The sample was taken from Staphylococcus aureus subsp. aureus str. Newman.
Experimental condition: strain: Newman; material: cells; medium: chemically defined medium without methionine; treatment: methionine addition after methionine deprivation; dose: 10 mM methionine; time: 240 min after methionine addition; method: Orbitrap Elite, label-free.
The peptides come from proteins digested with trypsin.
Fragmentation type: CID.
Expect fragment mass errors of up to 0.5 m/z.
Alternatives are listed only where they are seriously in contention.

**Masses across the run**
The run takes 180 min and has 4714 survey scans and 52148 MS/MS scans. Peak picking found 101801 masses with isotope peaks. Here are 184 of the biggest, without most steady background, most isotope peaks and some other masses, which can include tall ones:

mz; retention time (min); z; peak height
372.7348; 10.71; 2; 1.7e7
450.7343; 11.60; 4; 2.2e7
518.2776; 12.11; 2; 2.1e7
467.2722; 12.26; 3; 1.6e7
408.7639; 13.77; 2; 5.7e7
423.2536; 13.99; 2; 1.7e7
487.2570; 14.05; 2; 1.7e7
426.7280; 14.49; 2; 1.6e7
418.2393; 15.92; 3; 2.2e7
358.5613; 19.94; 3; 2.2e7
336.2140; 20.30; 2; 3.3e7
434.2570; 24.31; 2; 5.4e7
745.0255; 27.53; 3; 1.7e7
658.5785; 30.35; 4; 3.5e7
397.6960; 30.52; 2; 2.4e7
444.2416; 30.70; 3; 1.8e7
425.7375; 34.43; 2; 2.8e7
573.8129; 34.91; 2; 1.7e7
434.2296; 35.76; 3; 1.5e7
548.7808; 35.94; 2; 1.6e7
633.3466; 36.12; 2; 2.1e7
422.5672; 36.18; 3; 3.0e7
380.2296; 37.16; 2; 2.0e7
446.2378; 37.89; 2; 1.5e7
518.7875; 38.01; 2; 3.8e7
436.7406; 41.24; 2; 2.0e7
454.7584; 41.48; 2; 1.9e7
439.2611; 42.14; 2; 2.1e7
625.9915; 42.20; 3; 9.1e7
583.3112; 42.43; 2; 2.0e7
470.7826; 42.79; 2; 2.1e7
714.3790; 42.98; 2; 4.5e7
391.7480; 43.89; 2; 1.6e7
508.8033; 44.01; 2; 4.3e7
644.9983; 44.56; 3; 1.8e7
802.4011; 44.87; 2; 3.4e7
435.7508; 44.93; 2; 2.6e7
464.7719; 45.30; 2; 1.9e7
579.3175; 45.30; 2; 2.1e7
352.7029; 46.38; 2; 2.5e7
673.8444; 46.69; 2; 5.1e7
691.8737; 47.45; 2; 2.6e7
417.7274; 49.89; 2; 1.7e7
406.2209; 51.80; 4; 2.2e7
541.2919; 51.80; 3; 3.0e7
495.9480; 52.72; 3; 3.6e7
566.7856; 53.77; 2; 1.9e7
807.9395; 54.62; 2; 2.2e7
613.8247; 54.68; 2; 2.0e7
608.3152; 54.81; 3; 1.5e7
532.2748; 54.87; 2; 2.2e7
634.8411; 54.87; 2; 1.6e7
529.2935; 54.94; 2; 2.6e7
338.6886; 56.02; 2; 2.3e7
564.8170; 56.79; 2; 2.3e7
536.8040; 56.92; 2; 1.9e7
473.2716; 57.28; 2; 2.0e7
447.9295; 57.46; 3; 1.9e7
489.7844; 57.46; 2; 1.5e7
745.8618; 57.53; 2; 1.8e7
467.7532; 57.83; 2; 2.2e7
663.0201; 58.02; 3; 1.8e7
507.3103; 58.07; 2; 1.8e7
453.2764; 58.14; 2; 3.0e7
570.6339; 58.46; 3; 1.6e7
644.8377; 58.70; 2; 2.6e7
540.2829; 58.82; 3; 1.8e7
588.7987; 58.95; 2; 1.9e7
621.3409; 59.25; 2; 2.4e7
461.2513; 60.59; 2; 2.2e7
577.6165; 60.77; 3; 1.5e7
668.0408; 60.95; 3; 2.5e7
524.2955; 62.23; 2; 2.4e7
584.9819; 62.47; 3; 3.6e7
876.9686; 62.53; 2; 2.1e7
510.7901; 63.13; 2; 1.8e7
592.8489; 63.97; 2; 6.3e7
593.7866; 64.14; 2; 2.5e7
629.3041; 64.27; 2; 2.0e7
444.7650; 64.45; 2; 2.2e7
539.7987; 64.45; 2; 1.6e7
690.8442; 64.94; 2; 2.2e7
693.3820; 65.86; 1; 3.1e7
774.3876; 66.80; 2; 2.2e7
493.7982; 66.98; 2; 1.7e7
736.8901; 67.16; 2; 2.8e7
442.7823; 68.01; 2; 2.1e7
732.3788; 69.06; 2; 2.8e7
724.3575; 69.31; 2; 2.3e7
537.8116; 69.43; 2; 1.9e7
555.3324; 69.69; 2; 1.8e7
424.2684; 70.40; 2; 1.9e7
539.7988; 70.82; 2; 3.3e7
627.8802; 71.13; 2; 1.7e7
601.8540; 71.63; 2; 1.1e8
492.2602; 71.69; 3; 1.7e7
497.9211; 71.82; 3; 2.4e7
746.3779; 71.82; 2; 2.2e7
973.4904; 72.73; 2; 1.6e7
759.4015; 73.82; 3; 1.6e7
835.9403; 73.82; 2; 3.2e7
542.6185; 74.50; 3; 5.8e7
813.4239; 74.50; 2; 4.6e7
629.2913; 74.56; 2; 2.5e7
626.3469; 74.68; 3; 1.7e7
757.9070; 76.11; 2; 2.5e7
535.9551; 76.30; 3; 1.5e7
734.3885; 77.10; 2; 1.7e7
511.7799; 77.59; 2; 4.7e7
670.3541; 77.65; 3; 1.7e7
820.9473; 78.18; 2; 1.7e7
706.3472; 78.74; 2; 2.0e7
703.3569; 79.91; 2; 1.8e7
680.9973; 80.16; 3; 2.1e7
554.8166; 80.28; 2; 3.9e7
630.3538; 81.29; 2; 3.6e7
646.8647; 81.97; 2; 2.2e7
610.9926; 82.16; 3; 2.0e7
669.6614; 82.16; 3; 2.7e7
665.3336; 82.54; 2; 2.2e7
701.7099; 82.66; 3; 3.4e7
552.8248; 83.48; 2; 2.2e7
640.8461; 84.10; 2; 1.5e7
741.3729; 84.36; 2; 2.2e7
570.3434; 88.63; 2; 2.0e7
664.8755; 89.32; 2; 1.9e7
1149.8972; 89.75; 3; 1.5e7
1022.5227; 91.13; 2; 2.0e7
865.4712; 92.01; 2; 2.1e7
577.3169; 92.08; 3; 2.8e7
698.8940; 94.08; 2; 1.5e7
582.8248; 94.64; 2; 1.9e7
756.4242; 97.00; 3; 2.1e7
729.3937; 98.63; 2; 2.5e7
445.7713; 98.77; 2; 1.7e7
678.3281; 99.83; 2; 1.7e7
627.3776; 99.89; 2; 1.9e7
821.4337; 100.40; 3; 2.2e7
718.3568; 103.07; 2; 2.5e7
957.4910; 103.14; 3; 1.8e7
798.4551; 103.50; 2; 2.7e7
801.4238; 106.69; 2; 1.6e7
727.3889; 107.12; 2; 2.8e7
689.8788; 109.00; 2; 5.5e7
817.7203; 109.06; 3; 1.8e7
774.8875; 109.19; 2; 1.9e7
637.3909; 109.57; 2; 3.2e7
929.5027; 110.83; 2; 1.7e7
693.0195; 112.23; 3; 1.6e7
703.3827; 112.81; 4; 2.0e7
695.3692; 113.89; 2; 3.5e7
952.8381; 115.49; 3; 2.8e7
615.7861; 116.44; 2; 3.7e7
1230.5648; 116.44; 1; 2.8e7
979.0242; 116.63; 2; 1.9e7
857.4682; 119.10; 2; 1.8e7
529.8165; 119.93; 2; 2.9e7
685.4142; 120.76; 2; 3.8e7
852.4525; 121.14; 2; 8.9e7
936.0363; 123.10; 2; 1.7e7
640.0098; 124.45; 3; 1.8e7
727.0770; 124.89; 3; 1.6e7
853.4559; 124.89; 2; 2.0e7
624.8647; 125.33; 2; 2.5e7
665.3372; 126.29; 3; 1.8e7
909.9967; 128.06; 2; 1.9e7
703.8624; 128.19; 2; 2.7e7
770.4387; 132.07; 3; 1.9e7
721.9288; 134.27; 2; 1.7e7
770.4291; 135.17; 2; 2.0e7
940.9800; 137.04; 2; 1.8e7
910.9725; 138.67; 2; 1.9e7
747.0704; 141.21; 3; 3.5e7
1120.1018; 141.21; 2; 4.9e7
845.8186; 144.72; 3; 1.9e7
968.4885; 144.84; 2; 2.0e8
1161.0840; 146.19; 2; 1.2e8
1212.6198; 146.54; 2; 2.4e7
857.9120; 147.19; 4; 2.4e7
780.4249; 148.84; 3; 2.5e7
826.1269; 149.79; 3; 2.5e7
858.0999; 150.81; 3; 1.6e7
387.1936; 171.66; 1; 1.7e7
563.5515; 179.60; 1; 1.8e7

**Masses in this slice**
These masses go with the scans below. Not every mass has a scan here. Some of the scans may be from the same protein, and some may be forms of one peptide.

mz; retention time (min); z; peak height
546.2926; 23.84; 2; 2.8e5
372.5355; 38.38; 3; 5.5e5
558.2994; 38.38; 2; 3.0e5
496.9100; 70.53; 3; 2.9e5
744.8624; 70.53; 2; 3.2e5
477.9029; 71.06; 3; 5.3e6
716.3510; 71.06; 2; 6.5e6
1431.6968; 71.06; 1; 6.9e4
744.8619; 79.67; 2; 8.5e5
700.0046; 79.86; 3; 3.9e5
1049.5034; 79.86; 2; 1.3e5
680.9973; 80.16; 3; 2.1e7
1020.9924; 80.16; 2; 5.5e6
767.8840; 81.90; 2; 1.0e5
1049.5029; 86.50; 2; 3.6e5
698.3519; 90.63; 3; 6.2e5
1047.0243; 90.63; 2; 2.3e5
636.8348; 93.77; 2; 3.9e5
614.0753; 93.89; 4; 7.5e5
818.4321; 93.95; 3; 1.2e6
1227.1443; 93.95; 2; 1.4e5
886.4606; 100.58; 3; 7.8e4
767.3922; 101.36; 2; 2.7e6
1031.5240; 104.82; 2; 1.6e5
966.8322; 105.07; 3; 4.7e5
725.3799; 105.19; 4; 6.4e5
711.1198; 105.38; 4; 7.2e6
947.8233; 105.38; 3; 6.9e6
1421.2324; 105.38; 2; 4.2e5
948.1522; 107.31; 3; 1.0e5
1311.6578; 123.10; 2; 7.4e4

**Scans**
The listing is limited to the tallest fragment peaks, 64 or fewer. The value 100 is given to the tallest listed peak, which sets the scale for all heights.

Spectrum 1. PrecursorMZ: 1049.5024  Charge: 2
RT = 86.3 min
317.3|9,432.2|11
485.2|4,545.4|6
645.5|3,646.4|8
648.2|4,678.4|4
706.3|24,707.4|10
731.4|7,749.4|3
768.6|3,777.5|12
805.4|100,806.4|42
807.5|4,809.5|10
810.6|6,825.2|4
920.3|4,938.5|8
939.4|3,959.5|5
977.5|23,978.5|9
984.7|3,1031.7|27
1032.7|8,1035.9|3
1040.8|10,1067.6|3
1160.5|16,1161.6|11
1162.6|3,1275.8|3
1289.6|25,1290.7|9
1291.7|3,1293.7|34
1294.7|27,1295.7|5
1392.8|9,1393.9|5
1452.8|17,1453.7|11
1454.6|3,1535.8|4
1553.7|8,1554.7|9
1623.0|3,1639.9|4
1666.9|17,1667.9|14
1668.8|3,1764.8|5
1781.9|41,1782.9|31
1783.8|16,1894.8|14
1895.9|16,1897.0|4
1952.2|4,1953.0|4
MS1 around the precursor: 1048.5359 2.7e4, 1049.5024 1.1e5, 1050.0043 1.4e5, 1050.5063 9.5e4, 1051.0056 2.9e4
Leading candidate: [Carbamidomethyl]-SFREEVPEEEYTIDIGK [likely]
Source protein: Pyruvate dehydrogenase E1 component subunit beta (pdhB, P0A0A3), if the peptide is right
Interpreted peaks: 805.4 [b6]; 806.4 [b6 isotope]; 1781.9 [b14]; 1293.7 [y11]; 1782.9 [b14 isotope]; 1031.7 [b8]; 1294.7 [y11 isotope]; 1289.6 [b10]; 706.3 [b5]; 977.5 [y16²⁺]; 1452.8 [b11]; 1666.9 [b13]; 1895.9 [b15 isotope]; 1160.5 [b9]; 1894.8 [b15]; 1667.9 [b13 isotope]; 777.5 [a6]; 432.2 [y4]; 1453.7 [b11 isotope]; 1161.6 [b9 isotope]; 809.5 [y7]; 1040.8 [p-H2O²⁺]; 707.4 [b5 isotope]; 1290.7 [b10 isotope]; 1392.8 [y12]; 317.3 [y3]; 1554.7 [b12 isotope]; 646.4 [y6]; 1553.7 [b12]; 938.5 [y8]; 1032.7 [b8 isotope]; 810.6 [y7 isotope]; 545.4 [y5]; 1393.9 [y12 isotope]; 1764.8 [b14-NH3]; 678.4 [a5]; 1535.8 [b12-H2O]; 939.4 [y8 isotope]; 1067.6 [y9]; 1275.8 [y11-H2O]; 645.5 [b10²⁺]

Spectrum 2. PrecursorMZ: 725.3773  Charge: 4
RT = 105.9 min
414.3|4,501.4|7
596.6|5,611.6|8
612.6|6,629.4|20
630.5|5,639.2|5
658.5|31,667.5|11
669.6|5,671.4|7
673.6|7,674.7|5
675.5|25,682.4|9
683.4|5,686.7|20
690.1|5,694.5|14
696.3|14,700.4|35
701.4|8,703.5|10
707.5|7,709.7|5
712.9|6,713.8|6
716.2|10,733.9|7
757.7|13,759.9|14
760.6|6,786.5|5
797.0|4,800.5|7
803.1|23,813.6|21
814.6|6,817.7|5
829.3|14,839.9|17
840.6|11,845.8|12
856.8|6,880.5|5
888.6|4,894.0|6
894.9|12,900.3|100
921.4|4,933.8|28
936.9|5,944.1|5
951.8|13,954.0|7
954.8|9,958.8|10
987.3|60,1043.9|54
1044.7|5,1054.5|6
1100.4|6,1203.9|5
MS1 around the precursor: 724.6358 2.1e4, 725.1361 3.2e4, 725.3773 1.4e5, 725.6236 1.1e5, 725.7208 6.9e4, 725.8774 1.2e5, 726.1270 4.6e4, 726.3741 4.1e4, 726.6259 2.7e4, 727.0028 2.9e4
Leading candidate: [Carbamidomethyl]-SPFGGGVHTPELHADNLEGILAQSPGLK [long shot]; alternatively SPFGGGVH[Carbamidomethyl]TPELHADNLEGILAQSPGLK [long shot]; alternatively SPFGGGVHTPELHAD[Carbamidomethyl]NLEGILAQSPGLK [long shot]; alternatively SPFGGGVHTPELH[Carbamidomethyl]ADNLEGILAQSPGLK [long shot]
These differ only in where the modification sits.
Source protein: Pyruvate dehydrogenase E1 component subunit beta (pdhB, P0A0A3), if the peptide is right
Interpreted peaks, taking the likeliest candidate: 987.3 [b19²⁺]; 1043.9 [b20²⁺]; 700.4 [y7]; 658.5 [b19³⁺]; 813.6 [y8]; 629.4 [y6]; 829.3 [b24³⁺ or b16-NH3²⁺]; 757.7 [b22³⁺]; 958.8 [b18²⁺]; 682.4 [y7-H2O]; 701.4 [y7 isotope]; 501.4 [y5]; 814.6 [y8 isotope]; 894.0 [b17²⁺]; 630.5 [y6 isotope]; 888.6 [y17²⁺]; 414.3 [y4]

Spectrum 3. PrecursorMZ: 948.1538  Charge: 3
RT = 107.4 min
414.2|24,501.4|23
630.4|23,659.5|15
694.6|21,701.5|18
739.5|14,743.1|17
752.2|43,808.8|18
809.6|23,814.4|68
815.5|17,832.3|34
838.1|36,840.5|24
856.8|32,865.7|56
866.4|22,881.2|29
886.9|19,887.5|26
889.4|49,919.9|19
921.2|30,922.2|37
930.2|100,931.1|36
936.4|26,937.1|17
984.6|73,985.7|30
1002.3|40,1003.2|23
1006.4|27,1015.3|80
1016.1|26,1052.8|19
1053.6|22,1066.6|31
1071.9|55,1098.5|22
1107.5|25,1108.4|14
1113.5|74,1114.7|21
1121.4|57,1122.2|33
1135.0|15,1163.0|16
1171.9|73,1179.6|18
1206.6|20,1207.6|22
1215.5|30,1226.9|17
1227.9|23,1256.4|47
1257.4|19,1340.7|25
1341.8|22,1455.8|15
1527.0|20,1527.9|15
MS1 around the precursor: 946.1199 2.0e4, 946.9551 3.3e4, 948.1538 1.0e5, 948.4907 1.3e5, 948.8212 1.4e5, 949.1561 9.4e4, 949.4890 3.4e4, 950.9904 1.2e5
Leading candidate: SPFGGGVHTPELHADNLEGILAQ[Deamidated]SPGLK [very likely]
Source protein: Pyruvate dehydrogenase E1 component subunit beta (pdhB, P0A0A3)
Interpreted peaks: 930.2 [b18²⁺]; 1015.3 [b20²⁺]; 1113.5 [y11]; 1171.9 [b23²⁺]; 984.6 [y10]; 814.4 [y8]; 1121.4 [y21²⁺]; 865.7 [b17²⁺]; 1071.9 [b21²⁺]; 889.4 [y17²⁺]; 1256.4 [y25²⁺]; 752.2 [b15²⁺]; 1002.3 [y19²⁺]; 838.1 [y25³⁺]; 832.3 [y16²⁺]; 1066.6 [b11]; 1215.5 [b24²⁺]; 985.7 [y10 isotope]; 1107.5 [b22²⁺]; 1340.7 [y13]; 414.2 [y4]; 840.5 [b9]; 1227.9 [y24²⁺]; 630.4 [y6]; 501.4 [y5]; 1341.8 [y13 isotope]; 694.6 [b14²⁺]; 1527.0 [y15]; 886.9 [y26³⁺]; 1052.8 [y20²⁺]; 1179.6 [b12]; 701.5 [y7]; 808.8 [b16²⁺]; 743.1 [b15-H2O²⁺]; 815.5 [y8 isotope]; 1527.9 [y15 isotope]; 1455.8 [y14]; 739.5 [b8]

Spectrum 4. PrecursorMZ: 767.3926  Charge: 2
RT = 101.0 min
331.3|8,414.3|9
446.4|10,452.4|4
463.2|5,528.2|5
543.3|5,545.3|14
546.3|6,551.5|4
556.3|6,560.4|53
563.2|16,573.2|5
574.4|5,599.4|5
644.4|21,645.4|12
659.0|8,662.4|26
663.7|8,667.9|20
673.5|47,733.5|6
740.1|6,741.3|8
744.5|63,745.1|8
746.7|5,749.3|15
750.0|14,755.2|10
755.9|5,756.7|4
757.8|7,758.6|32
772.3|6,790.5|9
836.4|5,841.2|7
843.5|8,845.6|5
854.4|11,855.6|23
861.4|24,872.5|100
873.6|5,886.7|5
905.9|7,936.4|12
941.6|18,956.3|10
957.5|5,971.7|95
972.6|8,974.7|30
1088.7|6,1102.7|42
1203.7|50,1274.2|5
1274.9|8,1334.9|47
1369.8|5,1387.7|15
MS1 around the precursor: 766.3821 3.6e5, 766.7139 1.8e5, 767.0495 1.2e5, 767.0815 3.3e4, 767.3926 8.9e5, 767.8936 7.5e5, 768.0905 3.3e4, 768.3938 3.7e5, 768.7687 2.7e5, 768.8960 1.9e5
Leading candidate: AQMTMVQAINDALK [near certain]
Source protein: Pyruvate dehydrogenase E1 component subunit beta (pdhB, P0A0A3)
Interpreted peaks: 872.5 [y8]; 971.7 [y9]; 744.5 [y7]; 560.4 [y5]; 1203.7 [y11]; 1334.9 [y12]; 673.5 [y6]; 1102.7 [y10]; 758.6 [p-H2O²⁺]; 974.7 [b9]; 662.4 [b6]; 861.4 [b8]; 855.6 [y8-NH3]; 644.4 [b6-H2O]; 667.9 [y12²⁺]; 563.2 [b5]; 1387.7 [b13]; 545.3 [b5-H2O]; 446.4 [y4]; 414.3 [b4-H2O]; 790.5 [b7]; 843.5 [b8-H2O]; 972.6 [y9 isotope]; 1088.7 [b10]; 873.6 [y8 isotope]; 1369.8 [b13-H2O]

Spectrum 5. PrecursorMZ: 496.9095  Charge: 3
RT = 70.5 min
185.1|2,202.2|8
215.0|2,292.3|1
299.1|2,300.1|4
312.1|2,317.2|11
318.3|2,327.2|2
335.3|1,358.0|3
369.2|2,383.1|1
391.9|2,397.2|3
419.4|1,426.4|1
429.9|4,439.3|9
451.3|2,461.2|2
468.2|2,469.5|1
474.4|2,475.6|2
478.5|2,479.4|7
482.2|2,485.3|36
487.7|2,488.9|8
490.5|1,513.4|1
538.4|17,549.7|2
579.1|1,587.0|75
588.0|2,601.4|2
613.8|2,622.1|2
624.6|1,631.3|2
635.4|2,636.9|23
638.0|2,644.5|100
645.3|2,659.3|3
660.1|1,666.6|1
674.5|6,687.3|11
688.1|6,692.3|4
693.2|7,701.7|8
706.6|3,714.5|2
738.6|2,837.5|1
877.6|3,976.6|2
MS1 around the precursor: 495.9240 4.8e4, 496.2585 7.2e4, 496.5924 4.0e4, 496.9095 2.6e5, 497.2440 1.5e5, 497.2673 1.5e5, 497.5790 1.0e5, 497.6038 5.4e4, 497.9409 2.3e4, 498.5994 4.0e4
Leading candidate: SNDPVVYLEHM[Carbamidomethyl]K [toss-up]; alternatively SNDPVVYLEH[Carbamidomethyl]MK [long shot]; alternatively SNDPVVYLE[Carbamidomethyl]HMK [long shot]; alternatively SNDPVVYLEHMK[Carbamidomethyl] [long shot]
These differ only in where the modification sits.
Source protein: Pyruvate dehydrogenase E1 component subunit beta (pdhB, P0A0A3), if the peptide is right
Interpreted peaks, taking the likeliest candidate: 644.5 [y10²⁺]; 587.0 [y9²⁺]; 485.3 [a5]; 538.4 [y8²⁺]; 317.2 [b3]; 439.3 [y6²⁺]; 701.7 [y11²⁺]; 488.9 [y7²⁺]; 202.2 [b2]; 300.1 [b3-NH3]; 397.2 [b4-NH3]; 877.6 [y6]; 358.0 [y5²⁺]; 635.4 [y10-H2O²⁺]; 185.1 [b2-NH3]; 601.4 [y4]; 299.1 [b3-H2O]

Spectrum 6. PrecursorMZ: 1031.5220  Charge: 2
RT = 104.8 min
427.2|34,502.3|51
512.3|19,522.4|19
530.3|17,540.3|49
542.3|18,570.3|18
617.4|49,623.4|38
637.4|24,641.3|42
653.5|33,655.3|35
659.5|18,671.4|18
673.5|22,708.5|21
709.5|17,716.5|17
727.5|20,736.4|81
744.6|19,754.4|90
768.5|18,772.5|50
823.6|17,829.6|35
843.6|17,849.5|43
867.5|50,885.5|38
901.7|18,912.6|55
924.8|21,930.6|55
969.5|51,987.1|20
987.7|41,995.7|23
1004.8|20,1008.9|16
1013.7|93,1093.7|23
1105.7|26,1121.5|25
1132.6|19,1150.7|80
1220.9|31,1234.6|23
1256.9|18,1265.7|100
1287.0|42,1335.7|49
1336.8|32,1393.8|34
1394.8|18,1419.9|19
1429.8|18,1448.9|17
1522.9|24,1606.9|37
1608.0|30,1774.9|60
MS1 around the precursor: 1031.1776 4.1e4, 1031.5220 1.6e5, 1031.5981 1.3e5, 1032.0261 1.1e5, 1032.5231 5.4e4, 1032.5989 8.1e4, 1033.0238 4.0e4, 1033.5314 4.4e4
Leading candidate: [Delta:H(2)C(2)]-AAEELEKDGYSVEVIDLR [toss-up]
Source protein: Pyruvate dehydrogenase E1 component subunit beta (pdhB, P0A0A3), if the peptide is right
Interpreted peaks: 1265.7 [y11]; 1150.7 [y10]; 1774.9 [b16]; 930.6 [y8]; 969.5 [b9]; 540.3 [b5]; 427.2 [b4]; 1393.8 [y12]; 1522.9 [y13]; 1093.7 [y9]; 727.5 [y6-NH3]; 512.3 [a5]; 744.6 [y6]; 522.4 [b5-H2O]; 1132.6 [b10 or y10-H2O]; 1394.8 [y12 isotope]; 1429.8 [b13-H2O]; 843.6 [y7]

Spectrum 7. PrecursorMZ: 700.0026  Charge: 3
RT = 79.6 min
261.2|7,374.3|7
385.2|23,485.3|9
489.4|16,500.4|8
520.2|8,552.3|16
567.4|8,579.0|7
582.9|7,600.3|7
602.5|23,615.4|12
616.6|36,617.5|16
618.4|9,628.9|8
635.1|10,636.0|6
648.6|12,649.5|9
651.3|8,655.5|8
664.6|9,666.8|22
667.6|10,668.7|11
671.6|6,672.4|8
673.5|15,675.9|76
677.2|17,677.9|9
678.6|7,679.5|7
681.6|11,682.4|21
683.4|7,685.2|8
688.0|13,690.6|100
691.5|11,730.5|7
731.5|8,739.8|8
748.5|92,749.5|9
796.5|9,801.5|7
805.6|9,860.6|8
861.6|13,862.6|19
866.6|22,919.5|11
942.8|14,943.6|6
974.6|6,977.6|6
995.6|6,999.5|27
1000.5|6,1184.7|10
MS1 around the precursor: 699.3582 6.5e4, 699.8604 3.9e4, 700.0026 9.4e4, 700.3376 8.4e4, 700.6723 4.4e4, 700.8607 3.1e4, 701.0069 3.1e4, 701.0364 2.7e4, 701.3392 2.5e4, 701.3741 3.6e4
Leading candidate: none found

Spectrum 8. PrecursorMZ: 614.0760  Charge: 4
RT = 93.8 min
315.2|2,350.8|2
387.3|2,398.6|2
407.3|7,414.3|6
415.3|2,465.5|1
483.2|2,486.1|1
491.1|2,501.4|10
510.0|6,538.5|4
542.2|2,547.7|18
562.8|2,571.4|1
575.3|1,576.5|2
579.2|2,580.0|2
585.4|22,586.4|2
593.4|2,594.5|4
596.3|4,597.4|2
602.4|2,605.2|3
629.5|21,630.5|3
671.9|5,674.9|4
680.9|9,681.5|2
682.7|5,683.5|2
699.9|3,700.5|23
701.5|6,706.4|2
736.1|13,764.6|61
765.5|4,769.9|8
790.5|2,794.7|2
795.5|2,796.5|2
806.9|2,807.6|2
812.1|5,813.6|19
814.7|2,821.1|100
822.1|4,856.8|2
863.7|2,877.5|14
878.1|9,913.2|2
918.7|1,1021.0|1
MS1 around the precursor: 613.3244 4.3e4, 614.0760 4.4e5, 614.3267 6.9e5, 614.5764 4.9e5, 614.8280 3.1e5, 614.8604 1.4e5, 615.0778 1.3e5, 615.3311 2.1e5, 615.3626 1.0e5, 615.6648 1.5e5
Against scan 3, the neutral mass is about 389.16 Da lighter. The peaks in common include that scan's y4 and y5. Shifted by that mass, divided by the ion's charge: scan 3's b18²⁺ to 736.1 (b14²⁺ here), b20²⁺ to 821.1 (b16²⁺ here), b21²⁺ to 877.5 (b17²⁺ here), b22²⁺ to 913.2 (b18²⁺ here).
Leading candidate: GGVHTPELHADNLEGILAQSPGLK [very likely]
Source protein: Pyruvate dehydrogenase E1 component subunit beta (pdhB, P0A0A3)
Interpreted peaks: 821.1 [b16²⁺]; 764.6 [b15²⁺]; 700.5 [y7]; 585.4 [b17³⁺]; 629.5 [y6]; 813.6 [y8]; 547.7 [b16³⁺]; 877.5 [b17²⁺]; 736.1 [b14²⁺]; 501.4 [y5]; 680.9 [b20³⁺]; 769.9 [b23³⁺]; 407.3 [y8²⁺]; 414.3 [y4]; 701.5 [y7 isotope]; 630.5 [y6 isotope]; 913.2 [b18²⁺]; 814.7 [y8 isotope]; 415.3 [y4 isotope]

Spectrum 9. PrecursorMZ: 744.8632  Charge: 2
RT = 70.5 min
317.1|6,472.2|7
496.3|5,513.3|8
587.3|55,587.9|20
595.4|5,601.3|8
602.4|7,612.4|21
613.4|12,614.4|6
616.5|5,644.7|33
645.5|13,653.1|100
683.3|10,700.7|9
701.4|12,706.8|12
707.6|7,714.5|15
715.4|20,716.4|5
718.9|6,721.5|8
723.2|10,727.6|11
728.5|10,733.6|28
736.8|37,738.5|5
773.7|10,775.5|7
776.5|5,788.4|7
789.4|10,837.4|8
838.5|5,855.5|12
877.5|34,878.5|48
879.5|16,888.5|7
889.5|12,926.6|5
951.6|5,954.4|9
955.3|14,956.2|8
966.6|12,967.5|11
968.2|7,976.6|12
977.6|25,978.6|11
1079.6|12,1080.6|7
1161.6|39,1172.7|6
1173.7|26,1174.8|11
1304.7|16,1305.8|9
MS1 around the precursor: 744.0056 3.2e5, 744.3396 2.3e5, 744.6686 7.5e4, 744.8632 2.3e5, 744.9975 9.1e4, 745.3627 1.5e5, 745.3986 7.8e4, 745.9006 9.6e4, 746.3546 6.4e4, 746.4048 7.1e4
Leading candidate: SNDPVVYLEH[Carbamidomethyl]MK [toss-up]; alternatively SNDPVVYLEHM[Carbamidomethyl]K [long shot]
These differ only in where the modification sits.
Source protein: Pyruvate dehydrogenase E1 component subunit beta (pdhB, P0A0A3), if the peptide is right
Interpreted peaks, taking the likeliest candidate: 587.3 [y9²⁺]; 736.8 [p-NH3²⁺]; 877.5 [y6]; 644.7 [y10²⁺]; 612.4 [b6]; 714.5 [y5]; 976.6 [y7]; 701.4 [y11²⁺]; 513.3 [b5]; 601.3 [y4]; 472.2 [y3]; 888.5 [b8]; 775.5 [b7]; 1172.7 [y9]; 317.1 [b3]; 595.4 [b6-NH3]; 496.3 [b5-NH3]

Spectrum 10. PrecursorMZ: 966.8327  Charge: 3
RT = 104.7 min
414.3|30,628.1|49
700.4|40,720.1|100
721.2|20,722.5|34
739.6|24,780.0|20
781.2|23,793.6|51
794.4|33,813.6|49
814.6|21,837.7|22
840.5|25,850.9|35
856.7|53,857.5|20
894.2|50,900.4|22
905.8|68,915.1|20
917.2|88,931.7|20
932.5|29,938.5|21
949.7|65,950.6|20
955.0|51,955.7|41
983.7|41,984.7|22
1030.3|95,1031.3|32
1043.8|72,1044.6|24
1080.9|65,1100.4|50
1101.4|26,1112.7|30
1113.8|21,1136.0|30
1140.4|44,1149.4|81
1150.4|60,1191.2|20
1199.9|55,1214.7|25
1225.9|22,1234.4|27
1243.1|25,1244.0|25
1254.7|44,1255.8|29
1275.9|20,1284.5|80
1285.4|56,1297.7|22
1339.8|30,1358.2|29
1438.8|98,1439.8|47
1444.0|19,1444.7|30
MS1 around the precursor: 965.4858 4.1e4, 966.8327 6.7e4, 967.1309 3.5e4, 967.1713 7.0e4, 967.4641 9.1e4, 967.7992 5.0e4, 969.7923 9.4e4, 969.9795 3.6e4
Relative to scan 3, the neutral mass is about 56.04 Da heavier. Recurring here: scan 3's b8, b9 and y4. Shifted by that mass, divided by the ion's charge: that scan's b17²⁺ to 894.2, b20²⁺ to 1043.8, b22²⁺ to 1136.0, b23²⁺ to 1199.9, b24²⁺ to 1243.1.
Leading candidate: SPFGGGVHTPELH[Carbamidomethyl]ADNLEGILAQSPGLK [toss-up]; alternatively SPFGGGVHTPE[Carbamidomethyl]LHADNLEGILAQSPGLK [long shot]; alternatively SPFGGGVHTPELHAD[Carbamidomethyl]NLEGILAQSPGLK [long shot]
These differ only in where the modification sits.
Source protein: Pyruvate dehydrogenase E1 component subunit beta (pdhB, P0A0A3), if the peptide is right
Interpreted peaks, taking the likeliest candidate: 1030.3 [y19²⁺]; 917.2 [y17²⁺]; 1149.4 [y21²⁺]; 1284.5 [y25²⁺]; 1043.8 [b20²⁺]; 905.8 [y26³⁺]; 1080.9 [y20²⁺]; 1199.9 [b23²⁺]; 856.7 [y25³⁺]; 894.2 [b17²⁺]; 1100.4 [b21²⁺]; 813.6 [y8]; 983.7 [y10]; 700.4 [y7]; 1339.8 [y13]; 1136.0 [b22²⁺]; 1112.7 [y11]; 414.3 [y4]; 1444.7 [b14]; 840.5 [b9]; 1243.1 [b24²⁺]; 739.6 [b8]; 837.7 [b16²⁺ or y24³⁺]; 1225.9 [y12]; 984.7 [y10 isotope]; 814.6 [y8 isotope]; 1113.8 [y11 isotope]

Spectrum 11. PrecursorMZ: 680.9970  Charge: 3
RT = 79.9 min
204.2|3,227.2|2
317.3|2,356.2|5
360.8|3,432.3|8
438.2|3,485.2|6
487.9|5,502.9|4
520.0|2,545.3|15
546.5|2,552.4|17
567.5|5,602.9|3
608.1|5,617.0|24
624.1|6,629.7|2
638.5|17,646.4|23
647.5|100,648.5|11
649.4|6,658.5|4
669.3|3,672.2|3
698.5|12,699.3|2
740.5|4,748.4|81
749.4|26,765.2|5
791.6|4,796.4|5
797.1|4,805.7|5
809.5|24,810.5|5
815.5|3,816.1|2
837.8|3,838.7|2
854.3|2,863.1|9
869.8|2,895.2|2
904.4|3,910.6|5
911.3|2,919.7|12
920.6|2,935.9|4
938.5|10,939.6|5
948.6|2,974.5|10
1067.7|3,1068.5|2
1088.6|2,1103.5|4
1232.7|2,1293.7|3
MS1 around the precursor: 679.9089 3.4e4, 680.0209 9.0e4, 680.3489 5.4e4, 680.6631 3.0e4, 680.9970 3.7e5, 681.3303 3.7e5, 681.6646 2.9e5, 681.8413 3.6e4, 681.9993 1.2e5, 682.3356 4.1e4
Leading candidate: SFREEVPEEEYTIDIGK [near certain]
Source protein: Pyruvate dehydrogenase E1 component subunit beta (pdhB, P0A0A3)
Interpreted peaks: 647.5 [y11²⁺]; 748.4 [b6]; 749.4 [b6 isotope]; 617.0 [b10²⁺]; 809.5 [y7]; 646.4 [y6]; 638.5 [y11-H2O²⁺]; 552.4 [b9²⁺]; 545.3 [y5]; 698.5 [b11²⁺]; 919.7 [b15²⁺]; 938.5 [y8]; 974.5 [b8]; 863.1 [b14²⁺]; 432.3 [y4]; 810.5 [y7 isotope]; 487.9 [b8²⁺]; 939.6 [y8 isotope]; 1103.5 [b9]; 1293.7 [y11]; 204.2 [y2]; 1067.7 [y9]; 546.5 [y5 isotope]; 317.3 [y3]; 1232.7 [b10]

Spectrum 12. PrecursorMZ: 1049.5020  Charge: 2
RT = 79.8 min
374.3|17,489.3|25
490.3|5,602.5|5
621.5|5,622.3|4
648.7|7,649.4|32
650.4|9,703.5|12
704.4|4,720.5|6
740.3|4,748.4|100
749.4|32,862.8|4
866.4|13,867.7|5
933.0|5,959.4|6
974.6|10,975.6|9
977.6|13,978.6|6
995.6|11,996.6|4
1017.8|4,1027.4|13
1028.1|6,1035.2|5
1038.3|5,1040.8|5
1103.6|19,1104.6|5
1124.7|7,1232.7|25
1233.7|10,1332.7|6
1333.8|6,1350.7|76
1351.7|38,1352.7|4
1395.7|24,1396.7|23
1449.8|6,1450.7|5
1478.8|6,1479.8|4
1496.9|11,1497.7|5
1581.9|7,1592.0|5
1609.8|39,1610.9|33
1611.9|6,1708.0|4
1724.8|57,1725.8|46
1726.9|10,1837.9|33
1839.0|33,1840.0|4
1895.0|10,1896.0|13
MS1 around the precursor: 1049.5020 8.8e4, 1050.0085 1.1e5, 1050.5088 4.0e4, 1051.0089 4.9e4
Leading candidate: no peptide assigned

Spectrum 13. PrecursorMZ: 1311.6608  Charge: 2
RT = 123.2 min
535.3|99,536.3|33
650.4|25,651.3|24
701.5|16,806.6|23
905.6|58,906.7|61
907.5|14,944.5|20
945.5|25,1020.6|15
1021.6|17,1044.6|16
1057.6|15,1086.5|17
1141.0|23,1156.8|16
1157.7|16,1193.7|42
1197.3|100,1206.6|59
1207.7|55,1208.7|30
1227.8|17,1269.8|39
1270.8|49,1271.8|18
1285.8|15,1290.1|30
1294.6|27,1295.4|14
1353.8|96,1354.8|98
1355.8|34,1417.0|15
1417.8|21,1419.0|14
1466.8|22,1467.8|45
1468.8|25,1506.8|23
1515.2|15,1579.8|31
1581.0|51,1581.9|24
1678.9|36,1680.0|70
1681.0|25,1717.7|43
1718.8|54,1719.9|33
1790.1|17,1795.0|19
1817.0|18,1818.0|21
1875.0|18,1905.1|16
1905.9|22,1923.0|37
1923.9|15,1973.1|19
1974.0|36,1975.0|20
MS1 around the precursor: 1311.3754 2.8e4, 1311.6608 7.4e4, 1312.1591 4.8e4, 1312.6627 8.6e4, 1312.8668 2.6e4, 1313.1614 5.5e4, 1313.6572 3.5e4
Leading candidate: TELKNDQDVLIFGEDVGVN[Deamidated]GGVFR [very likely]
Source protein: Pyruvate dehydrogenase E1 component subunit beta (pdhB, P0A0A3)
Interpreted peaks: 535.3 [y5]; 1354.8 [y13 isotope]; 1353.8 [y13]; 1206.6 [y12]; 905.6 [y9]; 1207.7 [y12 isotope]; 1718.8 [b15 isotope]; 1717.7 [b15]; 1269.8 [b11]; 1678.9 [y16]; 536.3 [y5 isotope]; 1579.8 [y15]; 650.4 [y6]; 806.6 [y8]; 1466.8 [y14]; 1905.9 [y18-NH3 isotope]; 1818.0 [b16 isotope]; 944.5 [b8]; 1973.1 [b18]; 1817.0 [b16]; 1905.1 [y18-NH3]; 1156.8 [b10]; 701.5 [b6]; 1044.6 [b19²⁺]; 1020.6 [y10]

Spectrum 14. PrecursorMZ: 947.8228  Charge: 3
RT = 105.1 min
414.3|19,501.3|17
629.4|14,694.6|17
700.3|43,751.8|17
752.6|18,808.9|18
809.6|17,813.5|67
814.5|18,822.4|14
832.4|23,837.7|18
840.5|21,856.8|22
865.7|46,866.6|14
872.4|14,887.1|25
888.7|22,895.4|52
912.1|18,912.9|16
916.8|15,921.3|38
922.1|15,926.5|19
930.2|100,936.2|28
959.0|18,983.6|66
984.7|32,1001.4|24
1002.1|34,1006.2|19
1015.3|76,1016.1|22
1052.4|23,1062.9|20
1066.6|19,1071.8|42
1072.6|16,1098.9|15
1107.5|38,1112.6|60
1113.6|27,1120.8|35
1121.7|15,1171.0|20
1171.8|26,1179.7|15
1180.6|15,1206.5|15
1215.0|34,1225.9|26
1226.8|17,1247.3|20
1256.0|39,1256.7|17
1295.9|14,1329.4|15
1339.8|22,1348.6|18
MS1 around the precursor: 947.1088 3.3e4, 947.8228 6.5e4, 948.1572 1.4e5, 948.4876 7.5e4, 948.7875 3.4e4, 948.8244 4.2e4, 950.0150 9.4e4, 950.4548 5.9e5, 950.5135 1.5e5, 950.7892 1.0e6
Against scan 3, the neutral mass is about 0.99 Da lighter. Recurring here: scan 3's b17²⁺, b18²⁺, b20²⁺, b21²⁺, b22²⁺, y4, y5 and y25²⁺.
Leading candidate: SPFGGGVHTPELHADNLEGILAQSPGLK [near certain]
Source protein: Pyruvate dehydrogenase E1 component subunit beta (pdhB, P0A0A3)
Interpreted peaks: 930.2 [b18²⁺]; 1015.3 [b20²⁺]; 813.5 [y8]; 983.6 [y10]; 1112.6 [y11]; 865.7 [b17²⁺]; 700.3 [y7]; 1071.8 [b21²⁺]; 1256.0 [y25²⁺]; 1107.5 [b22²⁺]; 1120.8 [y21²⁺]; 1215.0 [b24²⁺]; 984.7 [y10 isotope]; 1113.6 [y11 isotope]; 1001.4 [y19²⁺]; 888.7 [y17²⁺]; 1339.8 [y13]; 840.5 [b9]; 1171.0 [b23²⁺]; 414.3 [y4]; 1066.6 [b11]; 926.5 [y9]; 814.5 [y8 isotope]; 808.9 [b16²⁺]; 751.8 [b15²⁺]; 694.6 [b14²⁺]; 501.3 [y5]; 1329.4 [y26²⁺]; 1179.7 [b12]; 822.4 [b9-H2O]; 629.4 [y6]

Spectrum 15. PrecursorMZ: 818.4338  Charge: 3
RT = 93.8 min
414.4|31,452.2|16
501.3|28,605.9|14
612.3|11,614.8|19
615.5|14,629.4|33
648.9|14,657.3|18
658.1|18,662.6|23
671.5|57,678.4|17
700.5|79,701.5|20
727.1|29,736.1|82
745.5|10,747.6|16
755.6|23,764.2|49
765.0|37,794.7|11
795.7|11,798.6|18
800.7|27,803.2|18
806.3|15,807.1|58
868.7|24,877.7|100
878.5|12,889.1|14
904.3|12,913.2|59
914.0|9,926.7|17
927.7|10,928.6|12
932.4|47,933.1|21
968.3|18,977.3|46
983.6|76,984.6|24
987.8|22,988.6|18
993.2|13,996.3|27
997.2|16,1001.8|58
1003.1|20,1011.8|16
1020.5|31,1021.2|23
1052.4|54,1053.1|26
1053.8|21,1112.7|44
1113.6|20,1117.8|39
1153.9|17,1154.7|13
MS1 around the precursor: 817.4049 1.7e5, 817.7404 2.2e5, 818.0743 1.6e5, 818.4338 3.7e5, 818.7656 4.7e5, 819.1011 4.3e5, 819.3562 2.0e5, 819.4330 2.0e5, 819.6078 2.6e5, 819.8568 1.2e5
Same neutral mass as scan 8, in a different charge state and at about the same time. The peaks in common include that scan's b14²⁺, b17²⁺, b18²⁺, y4, y5, y6 and y7.
Leading candidate: GGVHTPELHADNLEGILAQSPGLK [near certain]
Source protein: Pyruvate dehydrogenase E1 component subunit beta (pdhB, P0A0A3)
Interpreted peaks: 877.7 [b17²⁺]; 736.1 [b14²⁺]; 700.5 [y7]; 983.6 [y10]; 913.2 [b18²⁺]; 1001.8 [y19²⁺]; 671.5 [b13²⁺]; 1052.4 [y20²⁺]; 977.3 [b19²⁺]; 1112.7 [y11]; 629.4 [y6]; 1020.5 [b20²⁺]; 414.4 [y4]; 727.1 [b14-H2O²⁺]; 501.3 [y5]; 984.6 [y10 isotope]; 1113.6 [y11 isotope]; 701.5 [y7 isotope]; 614.8 [b12²⁺]; 926.7 [y9]; 678.4 [b7]; 452.2 [b5]; 605.9 [b12-H2O²⁺]; 928.6 [b9]; 612.3 [y6-NH3]; 927.7 [y9 isotope]

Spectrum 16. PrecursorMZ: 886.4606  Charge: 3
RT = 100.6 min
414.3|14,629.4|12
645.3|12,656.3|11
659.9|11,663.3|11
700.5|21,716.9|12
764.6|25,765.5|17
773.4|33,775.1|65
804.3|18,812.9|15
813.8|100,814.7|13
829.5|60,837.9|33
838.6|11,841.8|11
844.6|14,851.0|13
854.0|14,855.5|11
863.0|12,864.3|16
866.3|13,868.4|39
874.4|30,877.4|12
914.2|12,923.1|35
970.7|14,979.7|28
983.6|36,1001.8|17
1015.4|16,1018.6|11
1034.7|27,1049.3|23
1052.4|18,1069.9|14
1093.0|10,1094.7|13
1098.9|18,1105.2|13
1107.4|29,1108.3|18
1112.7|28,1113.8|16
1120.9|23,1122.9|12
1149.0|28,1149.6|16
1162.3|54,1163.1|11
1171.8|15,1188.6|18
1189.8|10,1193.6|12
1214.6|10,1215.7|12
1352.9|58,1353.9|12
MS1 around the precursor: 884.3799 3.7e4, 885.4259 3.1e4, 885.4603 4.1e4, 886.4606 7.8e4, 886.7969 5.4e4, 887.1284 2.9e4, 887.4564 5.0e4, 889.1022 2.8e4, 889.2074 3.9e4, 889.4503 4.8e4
Compared with scan 14, the neutral mass is about 184.09 Da lighter. Shared peaks include that scan's y4, y6, y7, y8, y10, y11, y19²⁺ and y21²⁺. Moved by the same mass, divided by the ion's charge: scan 14's b9 to 656.3 (b7 here), b15²⁺ to 659.9 (b13²⁺ here), b16²⁺ to 716.9 (b14²⁺ here), b17²⁺ to 773.4 (b15²⁺ here), b20²⁺ to 923.1 (b18²⁺ here).
Leading candidate: FGGGVHTPELHADNLEGILAQSPGLK [very likely]
Source protein: Pyruvate dehydrogenase E1 component subunit beta (pdhB, P0A0A3)
Interpreted peaks: 813.8 [y8]; 1162.3 [b23-H2O²⁺]; 983.6 [y10]; 923.1 [b18²⁺]; 773.4 [b15²⁺]; 979.7 [b19²⁺]; 1112.7 [y11]; 764.6 [b15-H2O²⁺]; 1120.9 [y21²⁺]; 700.5 [y7]; 1052.4 [y20²⁺]; 1001.8 [y19²⁺]; 1015.4 [b20²⁺]; 1113.8 [y11 isotope]; 970.7 [b19-H2O²⁺]; 414.3 [y4]; 814.7 [y8 isotope]; 1094.7 [y11-H2O]; 716.9 [b14²⁺]; 629.4 [y6]; 914.2 [b18-H2O²⁺]; 1122.9 [b22²⁺]; 659.9 [b13²⁺]; 656.3 [b7]

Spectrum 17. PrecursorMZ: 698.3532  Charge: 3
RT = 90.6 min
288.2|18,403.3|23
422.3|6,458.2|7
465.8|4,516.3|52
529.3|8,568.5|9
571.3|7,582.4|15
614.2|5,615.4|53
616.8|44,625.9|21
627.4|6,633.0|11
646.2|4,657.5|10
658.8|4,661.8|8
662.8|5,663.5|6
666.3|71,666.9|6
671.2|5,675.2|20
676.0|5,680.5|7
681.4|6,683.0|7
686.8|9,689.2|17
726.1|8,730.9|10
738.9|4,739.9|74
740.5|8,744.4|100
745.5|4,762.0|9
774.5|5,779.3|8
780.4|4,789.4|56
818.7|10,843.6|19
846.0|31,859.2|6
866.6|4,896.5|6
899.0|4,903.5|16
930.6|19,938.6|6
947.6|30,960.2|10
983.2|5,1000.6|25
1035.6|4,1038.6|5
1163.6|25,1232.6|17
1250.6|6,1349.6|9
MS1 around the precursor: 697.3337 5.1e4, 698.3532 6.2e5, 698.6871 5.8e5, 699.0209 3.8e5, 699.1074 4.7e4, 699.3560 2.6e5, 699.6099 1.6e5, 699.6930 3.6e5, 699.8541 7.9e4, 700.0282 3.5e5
Leading candidate: [Carbamidomethyl]-AAEELEKDGYSVEVIDLR [toss-up]
Source protein: Pyruvate dehydrogenase E1 component subunit beta (pdhB, P0A0A3), if the peptide is right
Interpreted peaks: 744.4 [y6]; 739.9 [b13²⁺]; 666.3 [b12-H2O²⁺]; 789.4 [b14²⁺]; 615.4 [y5]; 516.3 [y4]; 616.8 [b11-H2O²⁺]; 846.0 [b15²⁺]; 947.6 [y16²⁺]; 1000.6 [b9]; 1163.6 [b10]; 403.3 [y3]; 625.9 [b11²⁺]; 675.2 [b12²⁺]; 843.6 [y7]; 930.6 [y8]; 288.2 [y2]; 1232.6 [b11-H2O]; 903.5 [b16²⁺]; 582.4 [b10²⁺]; 818.7 [y14²⁺]; 960.2 [b17²⁺]; 730.9 [b13-H2O²⁺]; 762.0 [y13²⁺]; 1349.6 [b12]; 571.3 [b5]; 458.2 [b4]; 422.3 [y7²⁺]; 938.6 [y16-H2O²⁺]; 1250.6 [b11]; 983.2 [y17²⁺]; 465.8 [y8²⁺]; 745.5 [y6 isotope]

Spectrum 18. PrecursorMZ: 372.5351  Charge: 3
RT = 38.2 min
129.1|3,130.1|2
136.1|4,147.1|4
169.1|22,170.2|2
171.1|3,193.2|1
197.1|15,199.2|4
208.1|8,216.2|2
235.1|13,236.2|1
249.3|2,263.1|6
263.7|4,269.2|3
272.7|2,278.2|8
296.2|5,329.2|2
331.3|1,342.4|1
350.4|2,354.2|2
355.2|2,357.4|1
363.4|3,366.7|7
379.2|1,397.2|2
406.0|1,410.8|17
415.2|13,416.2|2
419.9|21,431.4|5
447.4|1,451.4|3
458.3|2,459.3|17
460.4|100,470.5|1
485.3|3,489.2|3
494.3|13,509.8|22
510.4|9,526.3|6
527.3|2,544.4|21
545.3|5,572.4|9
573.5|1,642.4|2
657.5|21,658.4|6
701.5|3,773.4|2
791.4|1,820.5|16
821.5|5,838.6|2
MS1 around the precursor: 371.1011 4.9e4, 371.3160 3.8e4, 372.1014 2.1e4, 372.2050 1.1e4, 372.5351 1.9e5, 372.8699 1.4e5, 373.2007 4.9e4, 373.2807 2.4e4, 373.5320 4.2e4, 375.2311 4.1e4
Leading candidate: PVVYLEHMK [near certain]
Source protein: Pyruvate dehydrogenase E1 component subunit beta (pdhB, P0A0A3)
Interpreted peaks: 460.4 [y7²⁺]; 509.8 [y8²⁺]; 169.1 [a2]; 419.9 [b7²⁺]; 544.4 [y4]; 657.5 [y5]; 410.8 [y6²⁺ or b7-H2O²⁺]; 459.3 [b4]; 820.5 [y6]; 197.1 [b2]; 415.2 [y3]; 572.4 [b5]; 278.2 [y2]; 208.1 [y3²⁺]; 658.4 [y5 isotope]; 526.3 [y4-H2O]; 545.3 [y4 isotope]; 296.2 [b3]; 821.5 [y6 isotope]; 136.1 [immonium Y]; 263.7 [y4-H2O²⁺]; 147.1 [y1]; 485.3 [b8²⁺]; 701.5 [b6]; 129.1 [y1-H2O]; 329.2 [y5²⁺]; 397.2 [y3-H2O]; 416.2 [y3 isotope]; 573.5 [b5 isotope]

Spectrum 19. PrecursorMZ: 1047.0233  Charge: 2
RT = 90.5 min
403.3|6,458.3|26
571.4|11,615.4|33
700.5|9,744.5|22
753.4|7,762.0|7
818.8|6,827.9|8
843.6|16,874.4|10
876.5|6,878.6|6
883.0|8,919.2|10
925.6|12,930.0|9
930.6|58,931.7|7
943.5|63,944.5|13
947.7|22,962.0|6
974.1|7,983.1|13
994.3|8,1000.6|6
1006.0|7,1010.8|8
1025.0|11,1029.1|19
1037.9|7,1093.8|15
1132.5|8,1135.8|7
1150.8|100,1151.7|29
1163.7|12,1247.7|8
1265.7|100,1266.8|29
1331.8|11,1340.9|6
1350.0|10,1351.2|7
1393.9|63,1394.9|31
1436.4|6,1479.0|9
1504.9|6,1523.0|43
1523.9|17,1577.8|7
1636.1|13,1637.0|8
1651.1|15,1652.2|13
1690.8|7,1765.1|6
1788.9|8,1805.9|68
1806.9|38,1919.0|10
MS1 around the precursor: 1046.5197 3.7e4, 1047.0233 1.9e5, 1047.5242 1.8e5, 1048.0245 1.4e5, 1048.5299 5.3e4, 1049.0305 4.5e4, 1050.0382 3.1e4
Leading candidate: [Carbamidomethyl]-AAEELEKDGYSVEVIDLR [likely]
Source protein: Pyruvate dehydrogenase E1 component subunit beta (pdhB, P0A0A3), if the peptide is right
Interpreted peaks: 1265.7 [y11]; 1150.8 [y10]; 1805.9 [b16]; 1393.9 [y12]; 943.5 [b8]; 930.6 [y8]; 1523.0 [y13]; 1806.9 [b16 isotope]; 615.4 [y5]; 1394.9 [y12 isotope]; 1151.7 [y10 isotope]; 1266.8 [y11 isotope]; 458.3 [b4]; 744.5 [y6]; 947.7 [y16²⁺]; 1523.9 [y13 isotope]; 843.6 [y7]; 1093.8 [y9]; 944.5 [b8 isotope]; 1636.1 [y14]; 983.1 [y17²⁺]; 1163.7 [b10]; 925.6 [b8-H2O]; 1331.8 [b12-H2O]; 571.4 [b5]; 1919.0 [b17]; 700.5 [b6]; 883.0 [y15²⁺]; 1247.7 [y11-H2O]; 1637.0 [y14 isotope]; 1788.9 [b16-NH3]; 974.1 [y17-H2O²⁺]; 1690.8 [b15]; 931.7 [y8 isotope]; 1577.8 [b14]; 1135.8 [a10]; 762.0 [y13²⁺]; 1000.6 [b9]; 403.3 [y3]; 818.8 [y14²⁺]; 1765.1 [y15]; 1504.9 [y13-H2O]

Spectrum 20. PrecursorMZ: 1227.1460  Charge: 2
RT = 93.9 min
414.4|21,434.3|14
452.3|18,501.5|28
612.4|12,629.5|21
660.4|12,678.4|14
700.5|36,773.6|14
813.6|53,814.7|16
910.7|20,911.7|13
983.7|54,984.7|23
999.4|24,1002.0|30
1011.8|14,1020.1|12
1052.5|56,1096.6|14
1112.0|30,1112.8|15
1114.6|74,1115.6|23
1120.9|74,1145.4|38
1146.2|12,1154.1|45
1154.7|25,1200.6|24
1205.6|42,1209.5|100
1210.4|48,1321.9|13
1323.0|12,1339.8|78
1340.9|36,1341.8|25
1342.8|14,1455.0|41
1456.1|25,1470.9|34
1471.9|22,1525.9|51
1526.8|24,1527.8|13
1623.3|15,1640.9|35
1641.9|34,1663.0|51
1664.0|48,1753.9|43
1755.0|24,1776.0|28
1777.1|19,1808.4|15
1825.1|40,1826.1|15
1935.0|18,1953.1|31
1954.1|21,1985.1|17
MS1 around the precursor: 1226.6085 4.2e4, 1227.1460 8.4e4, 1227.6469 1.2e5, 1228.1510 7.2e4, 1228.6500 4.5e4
The same neutral mass as scan 15, in a different charge state and at about the same time. Shared peaks include that scan's b5, b7, y4, y5, y6, y7, y10 and y20²⁺.
Leading candidate: GGVHTPELHADNLEGILAQSPGLK [near certain]
Source protein: Pyruvate dehydrogenase E1 component subunit beta (pdhB, P0A0A3)
Interpreted peaks: 1339.8 [y13]; 1120.9 [y21²⁺]; 1114.6 [b11]; 1052.5 [y20²⁺]; 983.7 [y10]; 813.6 [y8]; 1525.9 [y15]; 1663.0 [y16]; 1664.0 [y16 isotope]; 1753.9 [b17]; 1455.0 [y14]; 1825.1 [b18]; 700.5 [y7]; 1340.9 [y13 isotope]; 1640.9 [b16]; 1470.9 [b14]; 1641.9 [b16 isotope]; 1953.1 [b19]; 1776.0 [y17]; 501.5 [y5]; 1456.1 [y14 isotope]; 1526.8 [y15 isotope]; 1755.0 [b17 isotope]; 984.7 [y10 isotope]; 1115.6 [b11 isotope]; 1471.9 [b14 isotope]; 1954.1 [b19 isotope]; 414.4 [y4]; 629.5 [y6]; 910.7 [b9-H2O]; 1777.1 [y17 isotope]; 452.3 [b5]; 1935.0 [b19-H2O]; 1985.1 [y19-NH3]; 814.7 [y8 isotope]; 1826.1 [b18 isotope]; 1096.6 [b11-H2O]; 678.4 [b7]; 773.6 [b8-H2O]; 434.3 [b5-H2O]; 1527.8 [b15]; 911.7 [b9-H2O isotope]; 612.4 [y6-NH3]; 660.4 [b7-H2O]

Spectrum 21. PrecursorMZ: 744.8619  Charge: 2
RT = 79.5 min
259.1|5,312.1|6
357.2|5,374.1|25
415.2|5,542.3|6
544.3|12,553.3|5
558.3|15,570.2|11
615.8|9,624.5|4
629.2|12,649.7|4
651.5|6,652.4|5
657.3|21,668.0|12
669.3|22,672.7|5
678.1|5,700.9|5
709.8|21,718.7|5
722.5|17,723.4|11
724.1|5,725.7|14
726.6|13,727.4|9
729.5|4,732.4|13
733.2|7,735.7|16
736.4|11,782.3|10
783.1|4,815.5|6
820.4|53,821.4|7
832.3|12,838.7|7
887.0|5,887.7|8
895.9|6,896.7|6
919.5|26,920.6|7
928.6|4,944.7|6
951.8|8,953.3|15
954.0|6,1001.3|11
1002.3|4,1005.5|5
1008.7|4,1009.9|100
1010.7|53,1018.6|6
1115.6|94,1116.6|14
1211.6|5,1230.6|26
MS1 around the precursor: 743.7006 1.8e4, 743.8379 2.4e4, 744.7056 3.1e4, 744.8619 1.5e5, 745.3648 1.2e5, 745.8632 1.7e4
Compared with scan 18, the neutral mass is about 373.13 Da heavier. Shared peaks include scan 18's y3, y4, y5 and y6. Moved by the same mass: that scan's b2 to 570.2 (b5 here), b3 to 669.3 (b6 here), b4 to 832.3 (b7 here).
Leading candidate: [Carbamidomethyl]-SNDPVVYLEHMK [toss-up]
Source protein: Pyruvate dehydrogenase E1 component subunit beta (pdhB, P0A0A3), if the peptide is right
Interpreted peaks: 1115.6 [y9]; 820.4 [y6]; 1230.6 [y10]; 919.5 [y7]; 374.1 [b3]; 669.3 [b6]; 657.3 [y5]; 735.7 [p-H2O²⁺]; 558.3 [y9²⁺]; 1116.6 [y9 isotope]; 544.3 [y4]; 832.3 [b7]; 570.2 [b5]; 615.8 [y10²⁺]; 821.4 [y6 isotope]; 920.6 [y7 isotope]; 542.3 [a5]; 1018.6 [y8]; 1211.6 [b10]; 672.7 [y11²⁺]; 357.2 [b3-NH3]; 259.1 [b2]; 553.3 [b5-NH3]; 415.2 [y3]

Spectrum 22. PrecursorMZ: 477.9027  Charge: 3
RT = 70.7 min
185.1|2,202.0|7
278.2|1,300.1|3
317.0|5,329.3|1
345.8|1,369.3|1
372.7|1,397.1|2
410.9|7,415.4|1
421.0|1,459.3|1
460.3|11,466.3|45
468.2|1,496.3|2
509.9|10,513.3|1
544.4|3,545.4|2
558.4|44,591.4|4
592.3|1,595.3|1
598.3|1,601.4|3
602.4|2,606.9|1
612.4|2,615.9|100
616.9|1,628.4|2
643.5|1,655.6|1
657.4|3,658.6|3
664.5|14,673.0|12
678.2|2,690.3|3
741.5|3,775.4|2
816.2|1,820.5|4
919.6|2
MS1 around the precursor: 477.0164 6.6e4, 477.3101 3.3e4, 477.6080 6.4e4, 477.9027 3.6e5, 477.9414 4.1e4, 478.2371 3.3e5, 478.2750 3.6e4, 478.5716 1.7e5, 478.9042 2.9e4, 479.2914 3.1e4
Relative to scan 18, the neutral mass is about 316.10 Da heavier. The peaks in common include that scan's y4, y5, y6, y7²⁺ and y8²⁺. Shifted by that mass: scan 18's b3 to 612.4 (b6 here).
Leading candidate: SNDPVVYLEHMK [near certain]
Source protein: Pyruvate dehydrogenase E1 component subunit beta (pdhB, P0A0A3)
Interpreted peaks: 615.9 [y10²⁺]; 558.4 [y9²⁺]; 673.0 [y11²⁺]; 460.3 [y7²⁺]; 509.9 [y8²⁺]; 202.0 [b2]; 317.0 [b3]; 820.5 [y6]; 657.4 [y5]; 544.4 [y4]; 300.1 [b3-NH3]; 612.4 [b6]; 185.1 [b2-NH3]; 545.4 [y4 isotope]

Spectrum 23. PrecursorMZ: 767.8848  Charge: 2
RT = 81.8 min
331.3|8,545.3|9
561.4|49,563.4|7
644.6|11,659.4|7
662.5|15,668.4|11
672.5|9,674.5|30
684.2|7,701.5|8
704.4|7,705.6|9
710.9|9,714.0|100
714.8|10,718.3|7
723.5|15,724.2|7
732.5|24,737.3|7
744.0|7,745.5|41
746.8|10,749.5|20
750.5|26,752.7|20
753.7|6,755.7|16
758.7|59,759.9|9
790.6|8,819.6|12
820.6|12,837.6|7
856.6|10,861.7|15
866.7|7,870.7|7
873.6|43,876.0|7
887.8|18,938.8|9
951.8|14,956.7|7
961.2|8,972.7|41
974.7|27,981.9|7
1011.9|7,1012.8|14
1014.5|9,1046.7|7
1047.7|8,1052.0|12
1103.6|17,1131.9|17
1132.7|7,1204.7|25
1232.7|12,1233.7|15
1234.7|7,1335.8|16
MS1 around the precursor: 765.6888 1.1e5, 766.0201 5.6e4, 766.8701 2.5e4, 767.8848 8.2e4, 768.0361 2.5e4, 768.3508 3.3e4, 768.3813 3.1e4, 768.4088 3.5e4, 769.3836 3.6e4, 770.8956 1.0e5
Against scan 4, this peptide measures about 0.98 Da heavier. The peaks in common include that scan's b5, b6 and b9.
Leading candidate: AQMTMVQAIN[Deamidated]DALK [likely]
Source protein: Pyruvate dehydrogenase E1 component subunit beta (pdhB, P0A0A3), if the peptide is right
Interpreted peaks: 758.7 [p-H2O²⁺]; 561.4 [y5]; 873.6 [y8]; 745.5 [y7]; 972.7 [y9]; 674.5 [y6]; 974.7 [b9]; 1204.7 [b11 or y11]; 732.5 [y13²⁺]; 1103.6 [y10]; 1335.8 [y12]; 662.5 [b6]; 668.4 [y12²⁺]; 856.6 [y8-NH3]; 545.3 [b5-H2O]; 331.3 [y3 or b3]; 956.7 [b9-H2O]; 563.4 [b5]

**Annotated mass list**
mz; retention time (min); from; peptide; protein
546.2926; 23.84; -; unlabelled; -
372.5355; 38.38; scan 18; PVVYLEHMK; pdhB
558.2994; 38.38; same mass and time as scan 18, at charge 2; PVVYLEHMK; pdhB
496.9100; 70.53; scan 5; SNDPVVYLEHM[Carbamidomethyl]K (uncertain); pdhB, if the peptide is right
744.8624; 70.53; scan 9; SNDPVVYLEH[Carbamidomethyl]MK (only a guess); pdhB, if the peptide is right
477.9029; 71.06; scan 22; SNDPVVYLEHMK; pdhB
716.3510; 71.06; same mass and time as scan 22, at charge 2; SNDPVVYLEHMK; pdhB
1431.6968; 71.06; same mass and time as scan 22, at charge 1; SNDPVVYLEHMK; pdhB
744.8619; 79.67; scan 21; [Carbamidomethyl]-SNDPVVYLEHMK (uncertain); pdhB, if the peptide is right
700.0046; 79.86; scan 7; unlabelled; -
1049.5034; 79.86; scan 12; unlabelled; -
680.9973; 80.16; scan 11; SFREEVPEEEYTIDIGK; pdhB
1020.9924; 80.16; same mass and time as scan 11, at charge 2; SFREEVPEEEYTIDIGK; pdhB
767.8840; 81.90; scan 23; AQMTMVQAIN[Deamidated]DALK (uncertain); pdhB, if the peptide is right
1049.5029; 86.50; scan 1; [Carbamidomethyl]-SFREEVPEEEYTIDIGK (uncertain); pdhB, if the peptide is right
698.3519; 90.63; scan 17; [Carbamidomethyl]-AAEELEKDGYSVEVIDLR (uncertain); pdhB, if the peptide is right
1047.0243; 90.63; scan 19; [Carbamidomethyl]-AAEELEKDGYSVEVIDLR (uncertain); pdhB, if the peptide is right
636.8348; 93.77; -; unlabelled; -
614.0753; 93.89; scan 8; GGVHTPELHADNLEGILAQSPGLK; pdhB
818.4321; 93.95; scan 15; GGVHTPELHADNLEGILAQSPGLK; pdhB
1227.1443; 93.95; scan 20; GGVHTPELHADNLEGILAQSPGLK; pdhB
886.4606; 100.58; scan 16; FGGGVHTPELHADNLEGILAQSPGLK; pdhB
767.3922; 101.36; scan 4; AQMTMVQAINDALK; pdhB
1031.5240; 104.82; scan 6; [Delta:H(2)C(2)]-AAEELEKDGYSVEVIDLR (uncertain); pdhB, if the peptide is right
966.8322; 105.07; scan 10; SPFGGGVHTPELH[Carbamidomethyl]ADNLEGILAQSPGLK (uncertain); pdhB, if the peptide is right
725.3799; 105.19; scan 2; [Carbamidomethyl]-SPFGGGVHTPELHADNLEGILAQSPGLK (only a guess); pdhB, if the peptide is right
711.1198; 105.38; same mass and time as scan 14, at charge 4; SPFGGGVHTPELHADNLEGILAQSPGLK; pdhB
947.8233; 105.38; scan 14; SPFGGGVHTPELHADNLEGILAQSPGLK; pdhB
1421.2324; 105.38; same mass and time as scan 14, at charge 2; SPFGGGVHTPELHADNLEGILAQSPGLK; pdhB
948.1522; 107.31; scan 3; SPFGGGVHTPELHADNLEGILAQ[Deamidated]SPGLK; pdhB
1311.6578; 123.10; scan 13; TELKNDQDVLIFGEDVGVN[Deamidated]GGVFR; pdhB

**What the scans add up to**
- Scans 3, 4, 8, 11, 13, 14, 15, 16, 18, 20 and 22: 8 peptides of Pyruvate dehydrogenase E1 component subunit beta (pdhB, P0A0A3). These scans cover residues 2-39, 117-144, 164-175 and 179-195 of its 325 residues. Scans 1, 2, 5, 6, 9, 10, 17, 19, 21 and 23 may belong here too.